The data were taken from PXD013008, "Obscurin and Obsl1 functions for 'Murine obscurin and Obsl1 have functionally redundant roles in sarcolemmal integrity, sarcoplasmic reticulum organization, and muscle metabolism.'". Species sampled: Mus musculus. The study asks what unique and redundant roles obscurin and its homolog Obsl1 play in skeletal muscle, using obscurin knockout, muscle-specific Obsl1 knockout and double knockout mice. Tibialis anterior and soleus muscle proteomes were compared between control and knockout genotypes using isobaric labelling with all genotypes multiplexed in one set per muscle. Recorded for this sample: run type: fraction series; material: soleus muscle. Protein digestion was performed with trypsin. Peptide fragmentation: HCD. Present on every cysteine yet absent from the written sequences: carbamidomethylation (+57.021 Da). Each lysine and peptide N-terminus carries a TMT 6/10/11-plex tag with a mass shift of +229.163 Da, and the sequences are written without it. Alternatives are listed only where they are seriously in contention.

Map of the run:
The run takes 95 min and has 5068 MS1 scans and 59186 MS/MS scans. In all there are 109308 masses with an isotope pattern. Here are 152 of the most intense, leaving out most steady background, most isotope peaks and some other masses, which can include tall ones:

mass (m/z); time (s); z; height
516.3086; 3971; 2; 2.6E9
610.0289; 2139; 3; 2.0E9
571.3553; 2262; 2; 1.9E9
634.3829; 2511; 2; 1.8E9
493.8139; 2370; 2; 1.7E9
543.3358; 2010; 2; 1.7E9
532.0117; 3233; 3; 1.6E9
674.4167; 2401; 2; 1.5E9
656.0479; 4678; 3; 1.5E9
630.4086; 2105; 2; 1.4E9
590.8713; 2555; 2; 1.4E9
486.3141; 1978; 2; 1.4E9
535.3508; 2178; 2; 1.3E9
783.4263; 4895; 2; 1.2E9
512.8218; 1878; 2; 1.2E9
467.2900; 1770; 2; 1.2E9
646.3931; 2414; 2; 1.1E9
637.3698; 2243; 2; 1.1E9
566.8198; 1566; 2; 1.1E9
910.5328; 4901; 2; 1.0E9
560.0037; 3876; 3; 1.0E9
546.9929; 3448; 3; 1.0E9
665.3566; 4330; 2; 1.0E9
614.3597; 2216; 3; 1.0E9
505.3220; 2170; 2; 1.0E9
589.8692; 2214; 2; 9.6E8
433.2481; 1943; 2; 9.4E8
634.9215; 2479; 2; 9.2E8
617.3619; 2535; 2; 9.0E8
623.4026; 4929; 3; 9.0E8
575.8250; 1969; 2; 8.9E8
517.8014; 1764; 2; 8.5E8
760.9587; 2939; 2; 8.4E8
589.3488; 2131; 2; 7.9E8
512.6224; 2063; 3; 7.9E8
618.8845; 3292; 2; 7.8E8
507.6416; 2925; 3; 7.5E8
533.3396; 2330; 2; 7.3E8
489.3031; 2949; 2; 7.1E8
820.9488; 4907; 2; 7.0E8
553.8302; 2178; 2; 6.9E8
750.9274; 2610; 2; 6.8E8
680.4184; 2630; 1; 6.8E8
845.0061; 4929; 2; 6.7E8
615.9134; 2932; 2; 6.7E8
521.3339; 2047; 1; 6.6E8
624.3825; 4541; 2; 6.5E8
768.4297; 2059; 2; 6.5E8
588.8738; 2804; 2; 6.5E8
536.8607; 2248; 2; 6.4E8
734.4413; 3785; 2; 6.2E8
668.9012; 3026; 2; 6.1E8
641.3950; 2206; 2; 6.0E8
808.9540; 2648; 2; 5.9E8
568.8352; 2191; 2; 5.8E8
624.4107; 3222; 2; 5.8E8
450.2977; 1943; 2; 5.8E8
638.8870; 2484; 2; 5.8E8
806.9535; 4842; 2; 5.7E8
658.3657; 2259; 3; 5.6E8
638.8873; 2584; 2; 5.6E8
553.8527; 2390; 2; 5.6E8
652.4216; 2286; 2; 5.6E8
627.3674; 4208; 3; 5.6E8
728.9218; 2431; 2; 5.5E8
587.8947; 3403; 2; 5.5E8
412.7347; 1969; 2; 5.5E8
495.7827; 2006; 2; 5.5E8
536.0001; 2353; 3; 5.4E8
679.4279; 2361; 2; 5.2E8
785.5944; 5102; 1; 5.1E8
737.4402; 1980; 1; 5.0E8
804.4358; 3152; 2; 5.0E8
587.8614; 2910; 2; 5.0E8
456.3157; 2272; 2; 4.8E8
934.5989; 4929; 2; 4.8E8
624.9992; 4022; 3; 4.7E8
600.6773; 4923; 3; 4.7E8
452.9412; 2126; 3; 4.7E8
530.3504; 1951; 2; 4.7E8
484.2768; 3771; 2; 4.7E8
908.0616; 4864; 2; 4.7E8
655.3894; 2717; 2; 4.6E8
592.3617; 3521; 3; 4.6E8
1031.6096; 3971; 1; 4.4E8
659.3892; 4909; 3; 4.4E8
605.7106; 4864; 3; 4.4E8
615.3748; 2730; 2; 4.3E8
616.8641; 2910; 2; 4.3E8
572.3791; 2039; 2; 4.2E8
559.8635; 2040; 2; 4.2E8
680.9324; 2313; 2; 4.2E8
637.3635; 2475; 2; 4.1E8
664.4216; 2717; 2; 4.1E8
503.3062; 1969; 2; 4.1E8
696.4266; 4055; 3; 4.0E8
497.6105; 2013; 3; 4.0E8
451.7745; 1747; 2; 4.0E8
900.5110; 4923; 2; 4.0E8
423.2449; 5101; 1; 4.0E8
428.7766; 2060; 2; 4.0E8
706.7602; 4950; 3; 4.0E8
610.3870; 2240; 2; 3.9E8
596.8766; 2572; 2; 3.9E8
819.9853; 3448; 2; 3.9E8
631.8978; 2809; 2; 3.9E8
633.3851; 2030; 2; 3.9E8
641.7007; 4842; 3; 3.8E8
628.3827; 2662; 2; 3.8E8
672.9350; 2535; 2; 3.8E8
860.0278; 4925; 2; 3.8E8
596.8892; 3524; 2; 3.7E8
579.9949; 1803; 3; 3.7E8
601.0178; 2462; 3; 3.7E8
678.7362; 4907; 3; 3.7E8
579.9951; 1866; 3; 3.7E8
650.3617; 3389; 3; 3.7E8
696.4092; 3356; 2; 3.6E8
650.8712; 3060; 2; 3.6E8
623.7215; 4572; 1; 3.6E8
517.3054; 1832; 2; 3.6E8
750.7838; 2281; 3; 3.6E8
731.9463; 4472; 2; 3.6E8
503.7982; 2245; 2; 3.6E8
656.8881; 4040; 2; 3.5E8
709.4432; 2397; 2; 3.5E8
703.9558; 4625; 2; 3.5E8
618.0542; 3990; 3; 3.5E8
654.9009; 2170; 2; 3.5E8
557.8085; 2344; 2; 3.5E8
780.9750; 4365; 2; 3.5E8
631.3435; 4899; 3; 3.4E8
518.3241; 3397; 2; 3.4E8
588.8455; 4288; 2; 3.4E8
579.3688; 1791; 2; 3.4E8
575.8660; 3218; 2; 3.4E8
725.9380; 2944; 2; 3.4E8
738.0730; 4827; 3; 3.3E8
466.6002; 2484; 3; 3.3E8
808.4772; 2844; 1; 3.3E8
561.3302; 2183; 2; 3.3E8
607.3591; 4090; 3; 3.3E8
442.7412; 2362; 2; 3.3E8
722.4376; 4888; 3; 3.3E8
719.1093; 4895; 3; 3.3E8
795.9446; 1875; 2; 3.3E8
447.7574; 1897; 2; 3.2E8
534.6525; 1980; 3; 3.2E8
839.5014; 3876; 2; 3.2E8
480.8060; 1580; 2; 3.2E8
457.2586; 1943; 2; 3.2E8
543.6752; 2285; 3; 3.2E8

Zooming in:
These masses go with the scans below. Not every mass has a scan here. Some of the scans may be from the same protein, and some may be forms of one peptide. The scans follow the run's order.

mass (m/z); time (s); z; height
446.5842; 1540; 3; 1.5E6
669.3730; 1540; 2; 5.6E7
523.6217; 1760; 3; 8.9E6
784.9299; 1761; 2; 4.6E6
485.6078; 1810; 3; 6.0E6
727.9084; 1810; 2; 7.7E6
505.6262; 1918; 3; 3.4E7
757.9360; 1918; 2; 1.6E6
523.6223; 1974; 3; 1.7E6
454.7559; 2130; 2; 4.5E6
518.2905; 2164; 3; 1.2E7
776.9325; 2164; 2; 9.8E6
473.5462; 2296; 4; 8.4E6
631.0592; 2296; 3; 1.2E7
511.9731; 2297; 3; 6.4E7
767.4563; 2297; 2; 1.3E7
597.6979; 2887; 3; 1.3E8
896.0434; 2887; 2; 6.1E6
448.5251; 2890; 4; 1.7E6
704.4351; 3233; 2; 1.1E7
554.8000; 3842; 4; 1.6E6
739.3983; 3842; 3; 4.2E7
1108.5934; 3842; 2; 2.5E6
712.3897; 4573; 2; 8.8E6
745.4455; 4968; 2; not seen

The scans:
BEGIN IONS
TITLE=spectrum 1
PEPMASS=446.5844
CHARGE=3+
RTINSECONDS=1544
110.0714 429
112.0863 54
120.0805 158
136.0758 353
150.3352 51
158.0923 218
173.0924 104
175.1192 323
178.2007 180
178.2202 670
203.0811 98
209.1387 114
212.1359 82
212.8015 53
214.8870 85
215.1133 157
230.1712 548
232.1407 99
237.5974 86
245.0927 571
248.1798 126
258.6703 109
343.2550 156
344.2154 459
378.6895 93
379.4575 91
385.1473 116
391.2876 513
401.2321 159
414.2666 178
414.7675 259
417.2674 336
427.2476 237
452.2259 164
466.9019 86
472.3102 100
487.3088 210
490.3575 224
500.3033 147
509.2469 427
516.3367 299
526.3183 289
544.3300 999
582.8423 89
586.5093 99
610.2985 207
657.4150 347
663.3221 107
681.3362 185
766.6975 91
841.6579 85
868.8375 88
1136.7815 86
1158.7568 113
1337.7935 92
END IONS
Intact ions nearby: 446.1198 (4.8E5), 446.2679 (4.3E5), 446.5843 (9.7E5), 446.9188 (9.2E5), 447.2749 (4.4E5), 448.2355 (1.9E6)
Proposed sequence: NTVIATGGYGR
Confidence: 99%
Protein: Succinate dehydrogenase [ubiquinone] flavoprotein subunit, mitochondrial (Sdha, Q8K2B3)
Assigned peaks:
mz,ion
112.0863,Imm-R-17
136.0758,Imm-Y
158.0923,y1-17
173.0924,internal-AT
175.1192,y1
215.1133,y2-17
230.1712,whole tag
232.1407,y2
344.2154,b1
417.2674,a2
427.2476,b2-18
452.2259,y4
509.2469,y5
516.3367,a3
526.3183,b3-18
544.3300,b3
610.2985,y6
657.4150,b4
663.3221,y7-18
681.3362,y7

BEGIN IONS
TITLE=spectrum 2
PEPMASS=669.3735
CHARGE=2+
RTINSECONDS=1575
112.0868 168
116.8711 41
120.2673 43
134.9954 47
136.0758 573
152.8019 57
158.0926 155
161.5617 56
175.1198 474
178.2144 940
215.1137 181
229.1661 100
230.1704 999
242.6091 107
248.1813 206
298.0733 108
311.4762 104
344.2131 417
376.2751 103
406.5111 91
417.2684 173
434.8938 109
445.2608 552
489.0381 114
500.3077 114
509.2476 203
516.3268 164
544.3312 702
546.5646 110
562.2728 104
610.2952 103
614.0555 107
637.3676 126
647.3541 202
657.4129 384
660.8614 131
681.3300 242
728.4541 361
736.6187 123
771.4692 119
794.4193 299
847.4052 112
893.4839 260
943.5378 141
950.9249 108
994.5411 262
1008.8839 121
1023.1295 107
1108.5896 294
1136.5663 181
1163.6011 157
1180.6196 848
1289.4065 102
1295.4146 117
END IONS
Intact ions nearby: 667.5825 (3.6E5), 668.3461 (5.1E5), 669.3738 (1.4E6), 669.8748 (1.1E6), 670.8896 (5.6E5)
Same neutral mass as scan 1, in a different charge state. The peaks in common include that scan's b1, b3, b4, y1, y5, y6 and y7.
Proposed sequence: NTVIATGGYGR
Confidence: 99%
Protein: Succinate dehydrogenase [ubiquinone] flavoprotein subunit, mitochondrial (Sdha, Q8K2B3)
Assigned peaks:
mz,ion
112.0868,Imm-R-17
136.0758,Imm-Y
158.0926,y1-17
175.1198,y1
215.1137,y2-17
230.1704,whole tag
344.2131,b1
417.2684,a2
445.2608,b2
509.2476,y5
544.3312,b3
610.2952,y6
657.4129,b4
660.8614,precursor-17^2+
681.3300,y7
728.4541,b5
794.4193,y8
893.4839,y9
943.5378,b8
994.5411,y10

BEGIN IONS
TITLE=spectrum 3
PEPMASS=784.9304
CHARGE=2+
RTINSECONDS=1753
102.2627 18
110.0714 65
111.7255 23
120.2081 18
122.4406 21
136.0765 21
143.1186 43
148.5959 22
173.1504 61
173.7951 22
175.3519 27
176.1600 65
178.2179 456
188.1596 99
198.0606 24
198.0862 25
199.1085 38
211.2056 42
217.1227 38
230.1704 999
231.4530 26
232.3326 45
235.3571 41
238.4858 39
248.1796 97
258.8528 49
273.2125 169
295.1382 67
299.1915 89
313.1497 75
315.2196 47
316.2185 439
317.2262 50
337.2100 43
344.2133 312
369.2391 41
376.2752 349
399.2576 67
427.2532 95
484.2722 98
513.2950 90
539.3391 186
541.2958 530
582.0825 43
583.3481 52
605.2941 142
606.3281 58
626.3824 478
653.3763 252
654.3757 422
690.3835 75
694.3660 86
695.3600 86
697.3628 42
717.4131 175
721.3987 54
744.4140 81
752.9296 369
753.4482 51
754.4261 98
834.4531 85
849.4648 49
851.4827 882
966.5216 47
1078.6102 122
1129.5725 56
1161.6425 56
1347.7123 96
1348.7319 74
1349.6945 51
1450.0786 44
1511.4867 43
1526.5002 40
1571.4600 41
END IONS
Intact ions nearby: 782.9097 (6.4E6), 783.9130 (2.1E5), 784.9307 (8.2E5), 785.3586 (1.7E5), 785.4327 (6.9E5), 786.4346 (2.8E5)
Proposed sequence: NM(+15.99)GGIPTNYK
Confidence: 99%
Protein: Succinate dehydrogenase [ubiquinone] flavoprotein subunit, mitochondrial (Sdha, Q8K2B3)
Assigned peaks:
mz,ion
136.0765,Imm-Y
230.1704,whole tag
295.1382,internal-PTN-18
313.1497,internal-PTN
316.2185,a1
344.2133,b1
376.2752,y1
427.2532,b2-64
484.2722,b3-64
539.3391,y2
541.2958,b4-64
605.2941,b4
653.3763,y3
654.3757,b5-64
752.9296,precursor-64^2+
754.4261,y4
834.4531,y5-17
851.4827,y5
966.5216,b8-64
1078.6102,y8
1161.6425,y9-64

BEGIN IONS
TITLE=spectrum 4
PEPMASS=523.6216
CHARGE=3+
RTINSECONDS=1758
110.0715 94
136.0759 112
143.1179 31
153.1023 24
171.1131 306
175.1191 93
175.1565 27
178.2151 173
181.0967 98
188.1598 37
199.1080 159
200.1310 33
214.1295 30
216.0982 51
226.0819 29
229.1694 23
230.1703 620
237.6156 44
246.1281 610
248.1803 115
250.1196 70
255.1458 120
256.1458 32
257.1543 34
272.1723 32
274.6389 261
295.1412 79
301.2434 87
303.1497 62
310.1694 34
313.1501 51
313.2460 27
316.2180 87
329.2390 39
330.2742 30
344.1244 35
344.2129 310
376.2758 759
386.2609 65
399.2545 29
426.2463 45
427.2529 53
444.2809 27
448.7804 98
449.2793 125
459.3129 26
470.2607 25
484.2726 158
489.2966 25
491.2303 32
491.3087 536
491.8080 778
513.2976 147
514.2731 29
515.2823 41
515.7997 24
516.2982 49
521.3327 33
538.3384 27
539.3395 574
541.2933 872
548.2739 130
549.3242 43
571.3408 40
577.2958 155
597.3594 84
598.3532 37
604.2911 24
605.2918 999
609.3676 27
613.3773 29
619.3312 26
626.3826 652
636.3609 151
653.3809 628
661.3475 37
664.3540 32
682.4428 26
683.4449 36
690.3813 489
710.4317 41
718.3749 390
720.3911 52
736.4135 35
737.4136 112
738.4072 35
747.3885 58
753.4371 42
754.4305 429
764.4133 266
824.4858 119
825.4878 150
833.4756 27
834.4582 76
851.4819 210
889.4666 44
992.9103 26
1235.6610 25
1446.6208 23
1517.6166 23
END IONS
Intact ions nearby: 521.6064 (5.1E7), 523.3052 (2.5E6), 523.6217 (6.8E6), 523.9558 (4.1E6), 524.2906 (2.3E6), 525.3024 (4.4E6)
Same neutral mass as scan 3, at another charge and at about the same time. Recurring here: scan 3's b1, b4, y1, y2, y3, y4 and y5.
Proposed sequence: NM(+15.99)GGIPTNYK
Confidence: 99%
Protein: Succinate dehydrogenase [ubiquinone] flavoprotein subunit, mitochondrial (Sdha, Q8K2B3)
Assigned peaks:
mz,ion
136.0759,Imm-Y
230.1703,whole tag
295.1412,internal-PTN-18
313.1501,internal-PTN
316.2180,a1
344.2129,b1
376.2758,y1
426.2463,y5^2+
427.2529,b2-64
484.2726,b3-64
521.3327,y2-18
539.3395,y2
541.2933,b4-64
548.2739,b3
577.2958,a4
605.2918,b4
636.3609,y3-17
653.3809,y3
690.3813,a5
718.3749,b5
736.4135,y4-18
754.4305,y4
833.4756,y5-18
834.4582,y5-17
851.4819,y5

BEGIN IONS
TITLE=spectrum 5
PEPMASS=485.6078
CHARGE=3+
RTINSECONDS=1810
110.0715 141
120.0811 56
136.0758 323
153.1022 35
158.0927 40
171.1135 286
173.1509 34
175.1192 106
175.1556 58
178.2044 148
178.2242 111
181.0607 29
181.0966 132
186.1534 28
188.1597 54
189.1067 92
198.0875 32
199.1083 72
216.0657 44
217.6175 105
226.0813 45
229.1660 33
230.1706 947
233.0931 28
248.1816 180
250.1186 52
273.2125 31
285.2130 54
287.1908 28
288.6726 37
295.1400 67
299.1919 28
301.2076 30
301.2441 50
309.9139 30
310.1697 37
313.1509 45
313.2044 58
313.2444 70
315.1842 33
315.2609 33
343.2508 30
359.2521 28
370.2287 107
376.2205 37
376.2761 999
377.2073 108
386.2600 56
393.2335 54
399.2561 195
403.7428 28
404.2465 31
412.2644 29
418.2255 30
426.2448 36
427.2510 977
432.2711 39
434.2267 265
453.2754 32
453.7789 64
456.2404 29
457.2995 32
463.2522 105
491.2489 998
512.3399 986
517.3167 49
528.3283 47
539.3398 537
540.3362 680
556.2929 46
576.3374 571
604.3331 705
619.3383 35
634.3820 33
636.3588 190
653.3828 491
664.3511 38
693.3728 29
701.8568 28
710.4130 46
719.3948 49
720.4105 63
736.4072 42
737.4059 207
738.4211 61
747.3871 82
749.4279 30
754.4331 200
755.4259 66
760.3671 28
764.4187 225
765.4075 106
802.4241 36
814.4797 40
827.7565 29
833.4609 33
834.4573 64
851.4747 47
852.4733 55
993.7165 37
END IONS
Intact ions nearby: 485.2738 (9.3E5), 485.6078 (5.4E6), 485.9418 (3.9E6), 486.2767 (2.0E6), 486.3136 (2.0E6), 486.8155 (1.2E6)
Relative to scan 4, this peptide measures about 114.04 Da lighter. The peaks in common include scan 4's y1, y2, y3, y4 and y5^2+. Moved by the same mass: that scan's b3 to 434.2267 (b2 here), b4 to 491.2489 (b3 here), b5 to 604.3331 (b4 here).
Proposed sequence: M(+15.99)GGIPTNYK
Confidence: 99%
Protein: Succinate dehydrogenase [ubiquinone] flavoprotein subunit, mitochondrial (Sdha, Q8K2B3)
Assigned peaks:
mz,ion
136.0758,Imm-Y
230.1706,whole tag
295.1400,internal-PTN-18
313.1509,internal-PTN
359.2521,y1-17
370.2287,b2-64
376.2761,y1
377.2073,b1
426.2448,y5^2+
427.2510,b3-64
434.2267,b2
463.2522,a3
491.2489,b3
539.3398,y2
540.3362,b4-64
576.3374,a4
604.3331,b4
636.3588,y3-17
653.3828,y3
737.4059,y4-17
754.4331,y4
834.4573,y5-17
852.4733,b7-64

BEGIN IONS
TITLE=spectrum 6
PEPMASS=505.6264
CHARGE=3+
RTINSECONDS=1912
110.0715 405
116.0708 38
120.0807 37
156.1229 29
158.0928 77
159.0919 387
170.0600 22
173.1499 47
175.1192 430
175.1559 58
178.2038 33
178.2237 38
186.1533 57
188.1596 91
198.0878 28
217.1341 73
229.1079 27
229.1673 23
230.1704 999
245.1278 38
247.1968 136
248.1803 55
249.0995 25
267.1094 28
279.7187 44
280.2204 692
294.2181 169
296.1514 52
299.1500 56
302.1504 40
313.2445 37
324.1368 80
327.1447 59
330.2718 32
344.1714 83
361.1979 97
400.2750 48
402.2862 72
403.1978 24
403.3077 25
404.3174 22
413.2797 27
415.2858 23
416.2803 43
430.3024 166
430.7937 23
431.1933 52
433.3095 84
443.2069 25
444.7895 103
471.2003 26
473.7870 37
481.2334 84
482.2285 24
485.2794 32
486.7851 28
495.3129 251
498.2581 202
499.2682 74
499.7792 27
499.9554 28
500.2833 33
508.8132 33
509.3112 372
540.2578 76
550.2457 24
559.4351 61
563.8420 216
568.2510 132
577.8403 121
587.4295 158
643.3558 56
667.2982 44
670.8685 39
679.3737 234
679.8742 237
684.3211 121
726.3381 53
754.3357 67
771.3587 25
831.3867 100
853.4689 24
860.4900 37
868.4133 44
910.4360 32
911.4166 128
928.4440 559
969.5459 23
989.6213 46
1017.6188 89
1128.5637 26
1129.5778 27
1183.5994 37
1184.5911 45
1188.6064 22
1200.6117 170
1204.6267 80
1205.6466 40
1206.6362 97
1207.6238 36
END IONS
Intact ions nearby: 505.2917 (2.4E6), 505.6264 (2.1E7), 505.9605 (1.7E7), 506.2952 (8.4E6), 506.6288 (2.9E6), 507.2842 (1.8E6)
Proposed sequence: KPFGEHWR
Confidence: 99%
Protein: Succinate dehydrogenase [ubiquinone] flavoprotein subunit, mitochondrial (Sdha, Q8K2B3)
Assigned peaks:
mz,ion
110.0715,Imm-H
120.0807,Imm-F
158.0928,y1-17
159.0919,Imm-W
175.1192,y1
230.1704,whole tag
294.2181,b1^2+
302.1504,internal-PFG
344.1714,y2-17
361.1979,y2
416.2803,b3^2+
431.1933,internal-PFGE
444.7895,b4^2+
471.2003,internal-FGEH
481.2334,y3-17
498.2581,y3
499.9554,precursor-17^3+
509.3112,b5^2+
559.4351,a1
568.2510,internal-PFGEH
577.8403,b6^2+
587.4295,b1
667.2982,y5-17
684.3211,y5
754.3357,internal-PFGEHW
831.3867,y6
910.4360,y7-18
911.4166,y7-17
928.4440,y7
989.6213,a5
1017.6188,b5

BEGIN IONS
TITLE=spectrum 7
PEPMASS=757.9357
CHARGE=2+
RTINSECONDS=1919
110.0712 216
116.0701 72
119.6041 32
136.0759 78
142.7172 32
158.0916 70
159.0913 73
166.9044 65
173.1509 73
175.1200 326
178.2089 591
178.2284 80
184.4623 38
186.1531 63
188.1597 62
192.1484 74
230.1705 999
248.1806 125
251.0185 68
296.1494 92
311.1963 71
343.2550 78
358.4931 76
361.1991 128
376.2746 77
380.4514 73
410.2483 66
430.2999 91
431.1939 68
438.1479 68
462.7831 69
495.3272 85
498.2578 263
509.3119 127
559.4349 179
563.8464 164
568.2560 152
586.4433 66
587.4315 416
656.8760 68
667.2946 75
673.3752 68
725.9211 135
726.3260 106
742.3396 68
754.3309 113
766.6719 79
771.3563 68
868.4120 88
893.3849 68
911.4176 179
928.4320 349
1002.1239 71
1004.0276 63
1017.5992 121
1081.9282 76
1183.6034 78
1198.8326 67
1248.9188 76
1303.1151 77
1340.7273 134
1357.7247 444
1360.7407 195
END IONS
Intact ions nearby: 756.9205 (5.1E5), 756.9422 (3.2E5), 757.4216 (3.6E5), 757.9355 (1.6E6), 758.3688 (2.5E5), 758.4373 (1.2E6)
Same neutral mass as scan 6, at another charge and at about the same time. The peaks in common include scan 6's b1, b5, b5^2+, y1, y2, y3 and y7.
Proposed sequence: KPFGEHWR
Confidence: 85%
Protein: Succinate dehydrogenase [ubiquinone] flavoprotein subunit, mitochondrial (Sdha, Q8K2B3)
Assigned peaks:
mz,ion
110.0712,Imm-H
158.0916,y1-17
159.0913,Imm-W
175.1200,y1
230.1705,whole tag
361.1991,y2
431.1939,internal-PFGE
498.2578,y3
509.3119,b5^2+
559.4349,a1
568.2560,internal-PFGEH
587.4315,b1
667.2946,y5-17
754.3309,internal-PFGEHW
911.4176,y7-17
928.4320,y7
1017.5992,b5
1340.7273,b7

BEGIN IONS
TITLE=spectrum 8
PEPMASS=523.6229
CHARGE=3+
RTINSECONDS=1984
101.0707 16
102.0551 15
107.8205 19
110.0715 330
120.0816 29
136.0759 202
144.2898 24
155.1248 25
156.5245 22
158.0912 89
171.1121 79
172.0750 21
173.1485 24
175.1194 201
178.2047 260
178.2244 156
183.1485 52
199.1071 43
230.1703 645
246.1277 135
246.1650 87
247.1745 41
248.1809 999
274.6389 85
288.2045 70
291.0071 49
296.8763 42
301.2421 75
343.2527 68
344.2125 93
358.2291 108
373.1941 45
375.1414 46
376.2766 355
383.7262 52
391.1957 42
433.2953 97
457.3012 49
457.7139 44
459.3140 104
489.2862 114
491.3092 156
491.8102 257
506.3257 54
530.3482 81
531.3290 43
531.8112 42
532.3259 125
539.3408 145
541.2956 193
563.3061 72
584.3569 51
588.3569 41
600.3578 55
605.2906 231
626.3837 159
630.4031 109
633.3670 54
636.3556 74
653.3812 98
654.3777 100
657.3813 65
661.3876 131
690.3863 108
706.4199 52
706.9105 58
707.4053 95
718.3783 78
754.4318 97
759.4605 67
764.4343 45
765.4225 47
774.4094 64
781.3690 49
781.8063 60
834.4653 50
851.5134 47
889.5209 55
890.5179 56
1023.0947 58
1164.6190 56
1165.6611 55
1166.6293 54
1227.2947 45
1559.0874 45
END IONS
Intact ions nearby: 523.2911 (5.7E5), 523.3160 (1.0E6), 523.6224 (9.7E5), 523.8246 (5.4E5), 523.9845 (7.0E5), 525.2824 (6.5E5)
The same neutral mass as scan 3, in a different charge state, but 4 min later. The peaks in common include that scan's b1, b4, y1, y2, y3 and y4.
Proposed sequence: NM(+15.99)GGIPTNYK
Confidence: 99%
Protein: Succinate dehydrogenase [ubiquinone] flavoprotein subunit, mitochondrial (Sdha, Q8K2B3)
Assigned peaks:
mz,ion
136.0759,Imm-Y
230.1703,whole tag
344.2125,b1
376.2766,y1
539.3408,y2
541.2956,b4-64
605.2906,b4
636.3556,y3-17
653.3812,y3
654.3777,b5-64
690.3863,a5
718.3783,b5
754.4318,y4
834.4653,y5-17

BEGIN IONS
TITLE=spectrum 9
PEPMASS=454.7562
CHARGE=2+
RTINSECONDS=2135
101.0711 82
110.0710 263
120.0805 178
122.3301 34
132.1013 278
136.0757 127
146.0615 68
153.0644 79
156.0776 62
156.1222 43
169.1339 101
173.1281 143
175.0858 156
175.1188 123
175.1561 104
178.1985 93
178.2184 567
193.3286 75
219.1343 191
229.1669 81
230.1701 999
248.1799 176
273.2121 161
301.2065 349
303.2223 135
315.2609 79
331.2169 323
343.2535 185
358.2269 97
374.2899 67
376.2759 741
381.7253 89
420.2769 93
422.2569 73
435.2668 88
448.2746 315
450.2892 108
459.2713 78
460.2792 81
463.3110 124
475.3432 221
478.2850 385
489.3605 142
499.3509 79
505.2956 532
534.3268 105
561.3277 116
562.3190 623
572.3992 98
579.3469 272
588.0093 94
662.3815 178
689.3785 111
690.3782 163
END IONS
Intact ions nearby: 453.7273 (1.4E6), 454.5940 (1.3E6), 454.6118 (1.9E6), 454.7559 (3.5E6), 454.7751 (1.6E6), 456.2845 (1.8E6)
Proposed sequence: AFGGQSL
Confidence: 98%
Protein: Succinate dehydrogenase [ubiquinone] flavoprotein subunit, mitochondrial (Sdha, Q8K2B3)
Assigned peaks:
mz,ion
101.0711,Imm-Q
120.0805,Imm-F
132.1013,y1
219.1343,y2
230.1701,whole tag
273.2121,a1
301.2065,b1
420.2769,a2
448.2746,b2
505.2956,b3
562.3190,b4
662.3815,a5
690.3782,b5

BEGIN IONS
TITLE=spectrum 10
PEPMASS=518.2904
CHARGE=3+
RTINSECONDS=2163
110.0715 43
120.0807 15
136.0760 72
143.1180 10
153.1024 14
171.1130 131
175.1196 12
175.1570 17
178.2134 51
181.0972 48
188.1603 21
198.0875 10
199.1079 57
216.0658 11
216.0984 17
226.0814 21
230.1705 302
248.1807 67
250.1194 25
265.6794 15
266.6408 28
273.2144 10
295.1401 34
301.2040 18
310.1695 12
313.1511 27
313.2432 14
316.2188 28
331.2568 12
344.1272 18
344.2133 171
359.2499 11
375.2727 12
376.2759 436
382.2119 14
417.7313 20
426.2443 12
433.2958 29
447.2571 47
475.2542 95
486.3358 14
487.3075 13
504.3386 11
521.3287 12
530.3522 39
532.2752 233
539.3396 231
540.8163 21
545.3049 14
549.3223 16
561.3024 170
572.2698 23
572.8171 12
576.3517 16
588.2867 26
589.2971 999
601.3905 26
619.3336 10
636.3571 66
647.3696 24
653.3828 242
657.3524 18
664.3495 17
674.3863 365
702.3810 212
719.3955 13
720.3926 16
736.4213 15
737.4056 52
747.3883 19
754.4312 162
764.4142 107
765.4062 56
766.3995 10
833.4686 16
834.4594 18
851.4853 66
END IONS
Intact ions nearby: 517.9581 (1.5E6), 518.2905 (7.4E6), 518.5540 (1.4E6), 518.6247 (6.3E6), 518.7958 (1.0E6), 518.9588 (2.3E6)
Compared with scan 4, this peptide measures about 15.99 Da lighter. The peaks in common include that scan's b1, y1, y2, y3, y4, y5 and y5^2+. Moved by the same mass: scan 4's b3 to 532.2752, b4 to 589.2971, b5 to 702.3810.
Proposed sequence: NMGGIPTNYK
Confidence: 99%
Protein: Succinate dehydrogenase [ubiquinone] flavoprotein subunit, mitochondrial (Sdha, Q8K2B3)
Assigned peaks:
mz,ion
136.0760,Imm-Y
143.1180,internal-GI-28
171.1130,internal-GI
181.0972,internal-PT-18
198.0875,internal-TN-18
199.1079,internal-PT
216.0984,internal-TN
230.1705,whole tag
295.1401,internal-PTN-18
313.1511,internal-PTN
316.2188,a1
344.2133,b1
359.2499,y1-17
376.2759,y1
417.7313,y5-17^2+
426.2443,y5^2+
447.2571,a2
475.2542,b2
521.3287,y2-18
532.2752,b3
539.3396,y2
561.3024,a4
572.2698,b4-17
589.2971,b4
636.3571,y3-17
653.3828,y3
674.3863,a5
702.3810,b5
736.4213,y4-18
737.4056,y4-17
754.4312,y4
833.4686,y5-18
834.4594,y5-17
851.4853,y5

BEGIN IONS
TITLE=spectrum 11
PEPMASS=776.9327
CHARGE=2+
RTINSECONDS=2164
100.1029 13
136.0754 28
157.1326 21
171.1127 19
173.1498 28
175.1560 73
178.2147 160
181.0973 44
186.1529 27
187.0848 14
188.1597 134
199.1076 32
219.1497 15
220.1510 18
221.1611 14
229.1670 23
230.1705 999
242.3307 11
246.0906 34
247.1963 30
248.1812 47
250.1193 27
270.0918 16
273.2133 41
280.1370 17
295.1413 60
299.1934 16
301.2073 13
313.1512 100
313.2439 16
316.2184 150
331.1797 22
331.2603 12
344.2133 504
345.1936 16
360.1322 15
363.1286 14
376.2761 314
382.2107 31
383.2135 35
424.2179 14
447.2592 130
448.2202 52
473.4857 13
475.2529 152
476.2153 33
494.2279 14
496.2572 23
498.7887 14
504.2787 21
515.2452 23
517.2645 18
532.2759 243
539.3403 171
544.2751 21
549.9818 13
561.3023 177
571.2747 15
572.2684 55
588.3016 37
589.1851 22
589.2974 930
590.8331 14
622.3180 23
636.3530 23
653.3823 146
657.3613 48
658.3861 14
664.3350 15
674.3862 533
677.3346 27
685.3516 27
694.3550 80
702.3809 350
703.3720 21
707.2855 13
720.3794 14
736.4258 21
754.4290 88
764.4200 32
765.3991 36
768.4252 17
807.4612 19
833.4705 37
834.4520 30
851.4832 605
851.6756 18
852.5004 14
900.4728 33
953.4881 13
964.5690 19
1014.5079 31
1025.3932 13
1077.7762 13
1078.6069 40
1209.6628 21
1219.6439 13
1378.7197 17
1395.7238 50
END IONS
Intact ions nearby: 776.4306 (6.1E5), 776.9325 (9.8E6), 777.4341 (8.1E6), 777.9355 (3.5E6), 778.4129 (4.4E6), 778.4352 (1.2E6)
The same neutral mass as scan 10, in a different charge state and at about the same time. Recurring here: scan 10's b3, b4, b5, y1, y2, y3, y4 and y5.
Proposed sequence: NMGGIPTNYK
Confidence: 99%
Protein: Succinate dehydrogenase [ubiquinone] flavoprotein subunit, mitochondrial (Sdha, Q8K2B3)
Assigned peaks:
mz,ion
136.0754,Imm-Y
171.1127,internal-GI
181.0973,internal-PT-18
199.1076,internal-PT
230.1705,whole tag
246.0906,internal-MGG
295.1413,internal-PTN-18
313.1512,internal-PTN
316.2184,a1
344.2133,b1
376.2761,y1
447.2592,a2
475.2529,b2
476.2153,internal-PTNY
504.2787,a3
515.2452,b3-17
532.2759,b3
539.3403,y2
561.3023,a4
572.2684,b4-17
589.2974,b4
636.3530,y3-17
653.3823,y3
674.3862,a5
685.3516,b5-17
702.3809,b5
736.4258,y4-18
754.4290,y4
768.4252,precursor-17^2+
833.4705,y5-18
834.4520,y5-17
851.4832,y5
900.4728,b7
964.5690,y6
1078.6069,y8

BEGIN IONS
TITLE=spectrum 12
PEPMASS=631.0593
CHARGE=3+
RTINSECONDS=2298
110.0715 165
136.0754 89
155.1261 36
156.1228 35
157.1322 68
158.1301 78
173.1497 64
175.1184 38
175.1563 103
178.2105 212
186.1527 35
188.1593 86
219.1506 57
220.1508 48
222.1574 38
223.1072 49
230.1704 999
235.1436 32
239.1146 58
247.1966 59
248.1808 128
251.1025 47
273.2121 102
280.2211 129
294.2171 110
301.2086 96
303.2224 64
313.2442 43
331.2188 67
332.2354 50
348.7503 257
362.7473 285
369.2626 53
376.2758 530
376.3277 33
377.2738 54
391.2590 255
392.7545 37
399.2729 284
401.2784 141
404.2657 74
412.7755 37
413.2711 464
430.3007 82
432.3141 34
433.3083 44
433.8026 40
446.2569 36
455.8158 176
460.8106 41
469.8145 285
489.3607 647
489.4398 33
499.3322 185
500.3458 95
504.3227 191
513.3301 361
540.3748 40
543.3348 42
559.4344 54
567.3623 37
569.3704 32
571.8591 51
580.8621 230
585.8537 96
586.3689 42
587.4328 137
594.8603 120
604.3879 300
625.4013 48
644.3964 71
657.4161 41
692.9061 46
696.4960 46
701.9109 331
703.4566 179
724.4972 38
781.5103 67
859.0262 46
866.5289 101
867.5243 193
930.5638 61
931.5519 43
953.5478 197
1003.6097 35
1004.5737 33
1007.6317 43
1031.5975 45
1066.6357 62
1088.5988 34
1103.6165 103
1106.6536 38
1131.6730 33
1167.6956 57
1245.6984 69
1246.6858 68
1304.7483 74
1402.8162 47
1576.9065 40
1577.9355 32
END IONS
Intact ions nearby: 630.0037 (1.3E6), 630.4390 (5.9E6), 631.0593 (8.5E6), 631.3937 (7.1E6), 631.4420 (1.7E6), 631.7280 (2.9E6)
Proposed sequence: KHTLSYVDIK
Confidence: 99%
Protein: Succinate dehydrogenase [ubiquinone] flavoprotein subunit, mitochondrial (Sdha, Q8K2B3)
Assigned peaks:
mz,ion
110.0715,Imm-H
136.0754,Imm-Y
223.1072,internal-SY-28
230.1704,whole tag
239.1146,internal-HT
251.1025,internal-SY
294.2171,b1^2+
362.7473,b2^2+
376.2758,y1
404.2657,b3-18^2+
413.2711,b3^2+
460.8106,b4-18^2+
469.8145,b4^2+
489.3607,y2
504.3227,b5-18^2+
513.3301,b5^2+
559.4344,a1
585.8537,b6-18^2+
587.4328,b1
594.8603,b6^2+
604.3879,y3
644.3964,b7^2+
692.9061,b8-18^2+
696.4960,a2
701.9109,b8^2+
703.4566,y4
724.4972,b2
866.5289,y5
953.5478,y6
1007.6317,b5-18
1066.6357,y7
1167.6956,y8
1304.7483,y9
1402.8162,b8

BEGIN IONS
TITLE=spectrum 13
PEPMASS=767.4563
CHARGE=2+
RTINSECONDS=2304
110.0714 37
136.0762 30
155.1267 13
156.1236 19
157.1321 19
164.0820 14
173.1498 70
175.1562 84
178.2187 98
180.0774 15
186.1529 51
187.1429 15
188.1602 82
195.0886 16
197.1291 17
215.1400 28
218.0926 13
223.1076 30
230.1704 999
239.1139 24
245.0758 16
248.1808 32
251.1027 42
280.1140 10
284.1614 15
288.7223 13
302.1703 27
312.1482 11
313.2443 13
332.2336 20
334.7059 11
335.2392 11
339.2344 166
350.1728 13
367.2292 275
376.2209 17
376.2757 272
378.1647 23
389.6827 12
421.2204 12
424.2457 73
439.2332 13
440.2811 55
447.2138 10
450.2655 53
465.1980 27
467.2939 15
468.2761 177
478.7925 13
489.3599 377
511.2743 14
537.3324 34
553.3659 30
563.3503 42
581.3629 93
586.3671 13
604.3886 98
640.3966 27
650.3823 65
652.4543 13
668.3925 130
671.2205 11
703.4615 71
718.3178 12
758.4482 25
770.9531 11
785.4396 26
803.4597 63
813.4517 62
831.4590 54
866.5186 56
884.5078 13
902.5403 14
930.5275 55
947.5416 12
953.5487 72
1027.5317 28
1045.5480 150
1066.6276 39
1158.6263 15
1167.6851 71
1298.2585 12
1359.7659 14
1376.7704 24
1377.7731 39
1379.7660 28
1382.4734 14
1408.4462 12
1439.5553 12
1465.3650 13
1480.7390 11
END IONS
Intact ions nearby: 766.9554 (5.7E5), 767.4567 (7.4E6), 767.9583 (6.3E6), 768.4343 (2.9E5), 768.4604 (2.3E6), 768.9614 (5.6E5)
Compared with scan 12, the neutral mass is about 357.26 Da lighter. Recurring here: scan 12's y1, y2, y3, y4, y5, y6, y7 and y8. Moved by the same mass, divided by the ion's charge: scan 12's b2 to 367.2292 (b1 here), b5^2+ to 334.7059 (b4^2+ here), b8 to 1045.5480 (b7 here).
Proposed sequence: HTLSYVDIK
Confidence: 99%
Protein: Succinate dehydrogenase [ubiquinone] flavoprotein subunit, mitochondrial (Sdha, Q8K2B3)
Assigned peaks:
mz,ion
110.0714,Imm-H
136.0762,Imm-Y
187.1429,internal-TL-28
197.1291,internal-TL-18
215.1400,internal-TL
223.1076,internal-SY-28
230.1704,whole tag
251.1027,internal-SY
284.1614,internal-TLS-18
302.1703,internal-TLS
334.7059,b4^2+
339.2344,a1
350.1728,internal-SYV
367.2292,b1
376.2757,y1
378.1647,internal-YVD
440.2811,a2
450.2655,b2-18
465.1980,internal-SYVD
468.2761,b2
489.3599,y2
553.3659,a3
563.3503,b3-18
581.3629,b3
586.3671,y3-18
604.3886,y3
640.3966,a4
650.3823,b4-18
668.3925,b4
703.4615,y4
758.4482,precursor-18^2+
803.4597,a5
813.4517,b5-18
831.4590,b5
866.5186,y5
930.5275,b6
953.5487,y6
1027.5317,b7-18
1045.5480,b7
1066.6276,y7
1158.6263,b8
1167.6851,y8

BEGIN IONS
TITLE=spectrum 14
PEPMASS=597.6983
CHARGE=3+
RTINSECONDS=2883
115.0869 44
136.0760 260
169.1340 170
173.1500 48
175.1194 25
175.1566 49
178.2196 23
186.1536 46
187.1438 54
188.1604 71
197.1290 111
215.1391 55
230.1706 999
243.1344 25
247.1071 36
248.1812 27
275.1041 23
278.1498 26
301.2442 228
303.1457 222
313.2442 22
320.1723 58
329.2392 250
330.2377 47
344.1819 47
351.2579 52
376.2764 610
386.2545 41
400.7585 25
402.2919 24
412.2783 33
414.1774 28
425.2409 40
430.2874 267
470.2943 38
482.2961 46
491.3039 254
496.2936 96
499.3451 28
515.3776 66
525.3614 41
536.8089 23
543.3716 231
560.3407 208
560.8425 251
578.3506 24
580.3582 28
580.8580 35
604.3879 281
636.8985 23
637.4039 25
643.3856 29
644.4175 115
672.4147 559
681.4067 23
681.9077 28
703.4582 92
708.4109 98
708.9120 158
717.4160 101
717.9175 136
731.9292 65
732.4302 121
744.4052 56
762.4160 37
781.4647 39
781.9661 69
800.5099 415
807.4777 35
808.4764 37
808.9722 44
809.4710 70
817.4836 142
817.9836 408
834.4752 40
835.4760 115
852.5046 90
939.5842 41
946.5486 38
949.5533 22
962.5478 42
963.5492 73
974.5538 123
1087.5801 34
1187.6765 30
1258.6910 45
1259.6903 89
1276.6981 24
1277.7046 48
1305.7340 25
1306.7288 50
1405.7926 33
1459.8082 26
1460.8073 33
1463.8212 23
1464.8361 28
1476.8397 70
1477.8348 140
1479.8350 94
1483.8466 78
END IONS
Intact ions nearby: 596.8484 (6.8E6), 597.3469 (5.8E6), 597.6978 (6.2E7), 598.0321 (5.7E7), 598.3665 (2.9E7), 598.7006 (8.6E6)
Proposed sequence: VTLEYRPVIDK
Confidence: 99%
Protein: Succinate dehydrogenase [ubiquinone] flavoprotein subunit, mitochondrial (Sdha, Q8K2B3)
Assigned peaks:
mz,ion
136.0760,Imm-Y
169.1340,internal-PV-28
187.1438,internal-TL-28
197.1290,internal-PV
215.1391,internal-TL
230.1706,whole tag
243.1344,internal-LE
301.2442,a1
320.1723,internal-YR
329.2392,b1
344.1819,internal-TLE
376.2764,y1
400.7585,y5^2+
402.2919,a2
412.2783,b2-18
425.2409,internal-PVID
430.2874,b2
470.2943,y6-17^2+
491.3039,y2
496.2936,b6^2+
515.3776,a3
525.3614,b3-18
543.3716,b3
560.3407,y7^2+
560.8425,y7^2+ isotope
604.3879,y3
644.4175,a4
672.4147,b4
681.4067,y9^2+
681.9077,y9^2+ isotope
703.4582,y4
708.4109,b10^2+
708.9120,b10^2+ isotope
731.9292,y10^2+
800.5099,y5
807.4777,a5
808.4764,a5 isotope
835.4760,b5
939.5842,y6-17
974.5538,b6-17

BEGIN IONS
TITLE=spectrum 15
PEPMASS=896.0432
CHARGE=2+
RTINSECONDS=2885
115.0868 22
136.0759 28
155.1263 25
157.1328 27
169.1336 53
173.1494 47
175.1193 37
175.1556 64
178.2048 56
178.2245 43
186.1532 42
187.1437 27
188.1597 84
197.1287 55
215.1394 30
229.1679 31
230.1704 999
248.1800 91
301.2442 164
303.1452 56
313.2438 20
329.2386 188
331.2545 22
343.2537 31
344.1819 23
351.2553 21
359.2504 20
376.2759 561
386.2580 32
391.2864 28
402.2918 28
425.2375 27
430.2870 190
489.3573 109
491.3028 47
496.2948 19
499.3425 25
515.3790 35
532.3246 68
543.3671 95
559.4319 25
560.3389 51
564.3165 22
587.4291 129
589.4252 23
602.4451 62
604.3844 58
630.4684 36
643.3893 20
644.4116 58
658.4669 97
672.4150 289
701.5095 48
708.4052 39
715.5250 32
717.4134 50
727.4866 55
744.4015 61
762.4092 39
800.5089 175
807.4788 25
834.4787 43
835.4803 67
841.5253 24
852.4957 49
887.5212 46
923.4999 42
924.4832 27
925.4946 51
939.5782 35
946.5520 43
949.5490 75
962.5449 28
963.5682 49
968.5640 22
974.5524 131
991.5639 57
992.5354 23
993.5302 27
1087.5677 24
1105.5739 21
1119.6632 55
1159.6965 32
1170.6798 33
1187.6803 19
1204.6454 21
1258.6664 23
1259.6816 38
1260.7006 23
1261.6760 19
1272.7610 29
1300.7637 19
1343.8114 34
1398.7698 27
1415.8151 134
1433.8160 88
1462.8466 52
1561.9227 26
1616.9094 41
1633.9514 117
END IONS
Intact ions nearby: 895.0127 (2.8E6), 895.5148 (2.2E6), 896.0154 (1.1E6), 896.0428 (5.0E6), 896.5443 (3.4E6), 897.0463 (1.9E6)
The same neutral mass as scan 14, in a different charge state and at about the same time. Recurring here: scan 14's b5, b6^2+, b10^2+, y1, y2, y3, y5 and y7^2+.
Proposed sequence: VTLEYRPVIDK
Confidence: 99%
Protein: Succinate dehydrogenase [ubiquinone] flavoprotein subunit, mitochondrial (Sdha, Q8K2B3)
Assigned peaks:
mz,ion
136.0759,Imm-Y
169.1336,internal-PV-28
187.1437,internal-TL-28
197.1287,internal-PV
215.1394,internal-TL
230.1704,whole tag
301.2442,a1
329.2386,b1
344.1819,internal-TLE
359.2504,y1-17
376.2759,y1
402.2918,a2
425.2375,internal-PVID
430.2870,b2
491.3028,y2
496.2948,b6^2+
515.3790,a3
543.3671,b3
560.3389,y7^2+
604.3844,y3
672.4150,b4
708.4052,b10^2+
800.5089,y5
807.4788,a5
835.4803,b5
887.5212,precursor-17^2+
939.5782,y6-17
974.5524,b6-17
991.5639,b6
1119.6632,y7
1159.6965,a8
1170.6798,b8-17
1187.6803,b8
1300.7637,b9
1343.8114,y9-18
1398.7698,b10-17
1415.8151,b10
1462.8466,y10

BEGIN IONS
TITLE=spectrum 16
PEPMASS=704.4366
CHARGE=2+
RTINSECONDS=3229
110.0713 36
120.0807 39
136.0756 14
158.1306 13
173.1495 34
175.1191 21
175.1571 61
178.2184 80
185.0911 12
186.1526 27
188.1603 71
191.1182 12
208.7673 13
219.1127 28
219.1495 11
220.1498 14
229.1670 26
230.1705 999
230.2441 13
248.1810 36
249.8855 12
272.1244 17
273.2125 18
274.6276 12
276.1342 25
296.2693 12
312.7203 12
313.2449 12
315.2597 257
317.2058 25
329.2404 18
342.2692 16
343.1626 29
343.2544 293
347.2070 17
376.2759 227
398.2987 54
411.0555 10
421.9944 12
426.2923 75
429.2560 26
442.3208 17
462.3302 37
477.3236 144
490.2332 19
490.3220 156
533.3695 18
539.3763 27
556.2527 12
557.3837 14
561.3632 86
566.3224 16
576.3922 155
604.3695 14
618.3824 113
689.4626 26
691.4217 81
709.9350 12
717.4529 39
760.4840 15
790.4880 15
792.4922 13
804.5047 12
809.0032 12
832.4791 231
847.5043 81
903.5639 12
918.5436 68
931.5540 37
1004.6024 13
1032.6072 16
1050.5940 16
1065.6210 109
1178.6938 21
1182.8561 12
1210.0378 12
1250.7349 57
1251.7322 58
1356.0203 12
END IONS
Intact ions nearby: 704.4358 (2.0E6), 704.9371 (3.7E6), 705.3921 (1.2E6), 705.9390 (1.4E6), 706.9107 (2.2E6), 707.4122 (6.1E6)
Proposed sequence: IFAGVDVTK
Confidence: 99%
Protein: Succinate dehydrogenase [ubiquinone] flavoprotein subunit, mitochondrial (Sdha, Q8K2B3)
Assigned peaks:
mz,ion
120.0807,Imm-F
191.1182,internal-FA-28
219.1127,internal-FA
230.1705,whole tag
272.1244,internal-GVD
276.1342,internal-FAG
315.2597,a1
343.1626,internal-AGVD
343.2544,b1
376.2759,y1
462.3302,a2
477.3236,y2
490.3220,b2
533.3695,a3
561.3632,b3
576.3922,y3
618.3824,b4
691.4217,y4
717.4529,b5
790.4880,y5
832.4791,b6
847.5043,y6
918.5436,y7
931.5540,b7
1004.6024,a8
1032.6072,b8
1065.6210,y8

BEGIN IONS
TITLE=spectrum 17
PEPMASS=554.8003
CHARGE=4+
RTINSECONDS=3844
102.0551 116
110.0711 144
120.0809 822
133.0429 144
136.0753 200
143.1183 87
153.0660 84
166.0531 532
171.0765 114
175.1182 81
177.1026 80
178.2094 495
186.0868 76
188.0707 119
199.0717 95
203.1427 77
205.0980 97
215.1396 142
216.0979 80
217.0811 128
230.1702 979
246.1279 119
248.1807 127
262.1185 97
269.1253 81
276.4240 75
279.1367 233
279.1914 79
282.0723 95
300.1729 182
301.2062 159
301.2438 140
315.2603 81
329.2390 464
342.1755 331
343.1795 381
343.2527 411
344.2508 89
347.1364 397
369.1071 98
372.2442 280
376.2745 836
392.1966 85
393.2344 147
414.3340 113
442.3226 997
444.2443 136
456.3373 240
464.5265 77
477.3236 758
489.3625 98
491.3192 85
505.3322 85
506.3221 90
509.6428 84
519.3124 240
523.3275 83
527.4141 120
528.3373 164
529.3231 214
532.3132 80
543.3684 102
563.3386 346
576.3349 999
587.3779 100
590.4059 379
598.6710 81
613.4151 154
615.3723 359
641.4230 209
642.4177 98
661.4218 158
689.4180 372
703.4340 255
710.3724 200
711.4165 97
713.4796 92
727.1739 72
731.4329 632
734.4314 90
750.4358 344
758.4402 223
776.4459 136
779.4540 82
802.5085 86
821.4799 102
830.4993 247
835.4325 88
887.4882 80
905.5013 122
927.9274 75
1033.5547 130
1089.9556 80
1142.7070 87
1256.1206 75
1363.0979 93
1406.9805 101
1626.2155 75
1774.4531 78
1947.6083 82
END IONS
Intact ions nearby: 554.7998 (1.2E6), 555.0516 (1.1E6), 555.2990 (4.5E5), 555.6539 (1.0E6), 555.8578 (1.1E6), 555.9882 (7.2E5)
Proposed sequence: AAFGLSEAGFNTACLTK
Confidence: 99%
Protein: Succinate dehydrogenase [ubiquinone] flavoprotein subunit, mitochondrial (Sdha, Q8K2B3)
Assigned peaks:
mz,ion
102.0551,Imm-E
120.0809,Imm-F
133.0429,Imm-C(cam)
230.1702,whole tag
301.2062,b1
344.2508,a2
372.2442,b2
376.2745,y1
477.3236,y2
491.3192,a3
519.3124,b3
576.3349,b4
590.4059,y3
661.4218,a5
689.4180,b5
750.4358,y4
758.4402,b6-18
776.4459,b6
821.4799,y5
887.4882,b7-18
905.5013,b7
1033.5547,b9

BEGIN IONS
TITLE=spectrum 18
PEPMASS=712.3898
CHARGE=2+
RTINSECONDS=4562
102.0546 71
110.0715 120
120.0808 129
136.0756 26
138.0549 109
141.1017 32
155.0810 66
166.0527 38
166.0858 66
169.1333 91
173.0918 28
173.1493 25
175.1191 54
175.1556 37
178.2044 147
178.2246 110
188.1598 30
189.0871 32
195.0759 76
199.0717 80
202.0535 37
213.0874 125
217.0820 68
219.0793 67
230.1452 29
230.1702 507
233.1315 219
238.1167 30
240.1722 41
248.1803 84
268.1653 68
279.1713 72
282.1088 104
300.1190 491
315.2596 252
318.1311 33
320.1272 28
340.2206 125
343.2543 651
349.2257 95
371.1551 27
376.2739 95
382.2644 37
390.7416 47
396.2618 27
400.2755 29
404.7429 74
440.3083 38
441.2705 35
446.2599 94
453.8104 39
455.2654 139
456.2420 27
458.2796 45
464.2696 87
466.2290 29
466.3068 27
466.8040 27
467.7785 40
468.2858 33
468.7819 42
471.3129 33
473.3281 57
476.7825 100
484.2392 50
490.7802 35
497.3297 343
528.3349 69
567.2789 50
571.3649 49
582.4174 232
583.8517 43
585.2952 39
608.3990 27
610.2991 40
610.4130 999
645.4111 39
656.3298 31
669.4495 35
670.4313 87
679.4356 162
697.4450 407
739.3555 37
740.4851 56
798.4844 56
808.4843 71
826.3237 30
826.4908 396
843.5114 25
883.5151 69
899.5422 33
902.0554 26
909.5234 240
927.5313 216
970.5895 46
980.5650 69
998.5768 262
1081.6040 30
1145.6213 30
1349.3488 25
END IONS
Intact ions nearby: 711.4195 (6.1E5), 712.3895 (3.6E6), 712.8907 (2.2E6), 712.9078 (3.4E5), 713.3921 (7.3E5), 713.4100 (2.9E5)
Proposed sequence: LPGISETAM(+15.99)IF
Confidence: 99%
Protein: Succinate dehydrogenase [ubiquinone] flavoprotein subunit, mitochondrial (Sdha, Q8K2B3)
Assigned peaks:
mz,ion
102.0546,Imm-E
120.0808,Imm-F
155.0810,internal-PG
166.0858,y1
173.0918,internal-TA
189.0871,internal-SE-28
199.0717,internal-SE-18
217.0820,internal-SE
219.0793,internal-AM(+15.99)
230.1702,whole tag
268.1653,internal-PGI
279.1713,y2
300.1190,internal-SET-18
315.2596,a1
318.1311,internal-SET
320.1272,internal-TAM(+15.99)
343.2543,b1
440.3083,b2
484.2392,internal-PGISE
497.3297,b3
582.4174,a4
610.4130,b4
669.4495,a5
679.4356,b5-18
697.4450,b5
808.4843,b6-18
826.4908,b6
899.5422,a7
909.5234,b7-18
927.5313,b7
980.5650,b8-18
998.5768,b8
1145.6213,b9

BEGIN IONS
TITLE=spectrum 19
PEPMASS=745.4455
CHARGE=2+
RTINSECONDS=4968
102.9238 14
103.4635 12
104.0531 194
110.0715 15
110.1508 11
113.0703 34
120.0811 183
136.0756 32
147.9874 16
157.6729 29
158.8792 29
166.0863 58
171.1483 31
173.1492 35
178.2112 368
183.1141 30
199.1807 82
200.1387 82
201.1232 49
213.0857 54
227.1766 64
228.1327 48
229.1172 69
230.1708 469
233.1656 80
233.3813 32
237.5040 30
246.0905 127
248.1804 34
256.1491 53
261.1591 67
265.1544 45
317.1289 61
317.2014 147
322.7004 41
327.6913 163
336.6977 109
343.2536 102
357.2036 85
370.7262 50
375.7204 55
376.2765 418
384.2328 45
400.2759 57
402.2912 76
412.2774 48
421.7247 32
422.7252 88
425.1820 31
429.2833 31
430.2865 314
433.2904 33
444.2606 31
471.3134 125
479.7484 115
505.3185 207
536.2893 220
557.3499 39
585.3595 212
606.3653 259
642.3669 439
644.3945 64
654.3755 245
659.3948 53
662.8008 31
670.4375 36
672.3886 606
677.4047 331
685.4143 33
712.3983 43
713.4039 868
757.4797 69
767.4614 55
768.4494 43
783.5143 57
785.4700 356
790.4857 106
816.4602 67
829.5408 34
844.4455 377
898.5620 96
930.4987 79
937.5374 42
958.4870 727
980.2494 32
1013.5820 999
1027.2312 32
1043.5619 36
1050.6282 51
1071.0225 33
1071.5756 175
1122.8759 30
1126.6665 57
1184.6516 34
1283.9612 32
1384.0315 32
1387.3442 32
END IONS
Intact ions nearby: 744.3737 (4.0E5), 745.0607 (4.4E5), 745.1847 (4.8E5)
Proposed sequence: LGANSLLDLVVF
Confidence: 99%
Protein: Succinate dehydrogenase [ubiquinone] flavoprotein subunit, mitochondrial (Sdha, Q8K2B3)
Assigned peaks:
mz,ion
120.0811,Imm-F
166.0863,y1
230.1708,whole tag
265.1544,y2
343.2536,b1
400.2759,b2
471.3134,b3
585.3595,b4
644.3945,a5
654.3755,b5-18
672.3886,b5
757.4797,a6
767.4614,b6-18
768.4494,b6-17
785.4700,b6
898.5620,b7
1013.5820,b8
1126.6665,b9

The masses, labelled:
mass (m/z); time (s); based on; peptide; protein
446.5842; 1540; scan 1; NTVIATGGYGR; Sdha
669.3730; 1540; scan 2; NTVIATGGYGR; Sdha
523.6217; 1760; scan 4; NM(+15.99)GGIPTNYK; Sdha
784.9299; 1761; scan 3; NM(+15.99)GGIPTNYK; Sdha
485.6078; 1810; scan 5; M(+15.99)GGIPTNYK; Sdha
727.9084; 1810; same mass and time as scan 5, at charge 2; M(+15.99)GGIPTNYK; Sdha
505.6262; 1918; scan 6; KPFGEHWR; Sdha
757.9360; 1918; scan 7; KPFGEHWR; Sdha
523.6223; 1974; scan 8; NM(+15.99)GGIPTNYK; Sdha
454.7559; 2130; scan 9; AFGGQSL; Sdha
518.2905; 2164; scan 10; NMGGIPTNYK; Sdha
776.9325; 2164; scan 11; NMGGIPTNYK; Sdha
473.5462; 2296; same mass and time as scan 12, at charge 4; KHTLSYVDIK; Sdha
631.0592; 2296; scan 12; KHTLSYVDIK; Sdha
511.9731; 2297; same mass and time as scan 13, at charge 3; HTLSYVDIK; Sdha
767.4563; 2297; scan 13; HTLSYVDIK; Sdha
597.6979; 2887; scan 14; VTLEYRPVIDK; Sdha
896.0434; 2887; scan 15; VTLEYRPVIDK; Sdha
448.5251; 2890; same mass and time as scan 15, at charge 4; VTLEYRPVIDK; Sdha
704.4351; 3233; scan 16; IFAGVDVTK; Sdha
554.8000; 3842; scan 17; AAFGLSEAGFNTACLTK; Sdha
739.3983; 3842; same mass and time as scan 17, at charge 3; AAFGLSEAGFNTACLTK; Sdha
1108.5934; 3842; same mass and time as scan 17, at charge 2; AAFGLSEAGFNTACLTK; Sdha
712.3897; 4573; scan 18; LPGISETAM(+15.99)IF; Sdha
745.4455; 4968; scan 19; LGANSLLDLVVF; Sdha

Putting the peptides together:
- Scans 1, 2, 3, 4, 5, 6, 7, 8, 9, 10, 11, 12, 13, 14, 15, 16, 17, 18 and 19: 12 peptides of Succinate dehydrogenase [ubiquinone] flavoprotein subunit, mitochondrial (Sdha, Q8K2B3). These scans cover residues 76-92, 172-178, 251-261, 380-397, 409-418, 452-463, 616-633 and 637-647 of its 664 residues.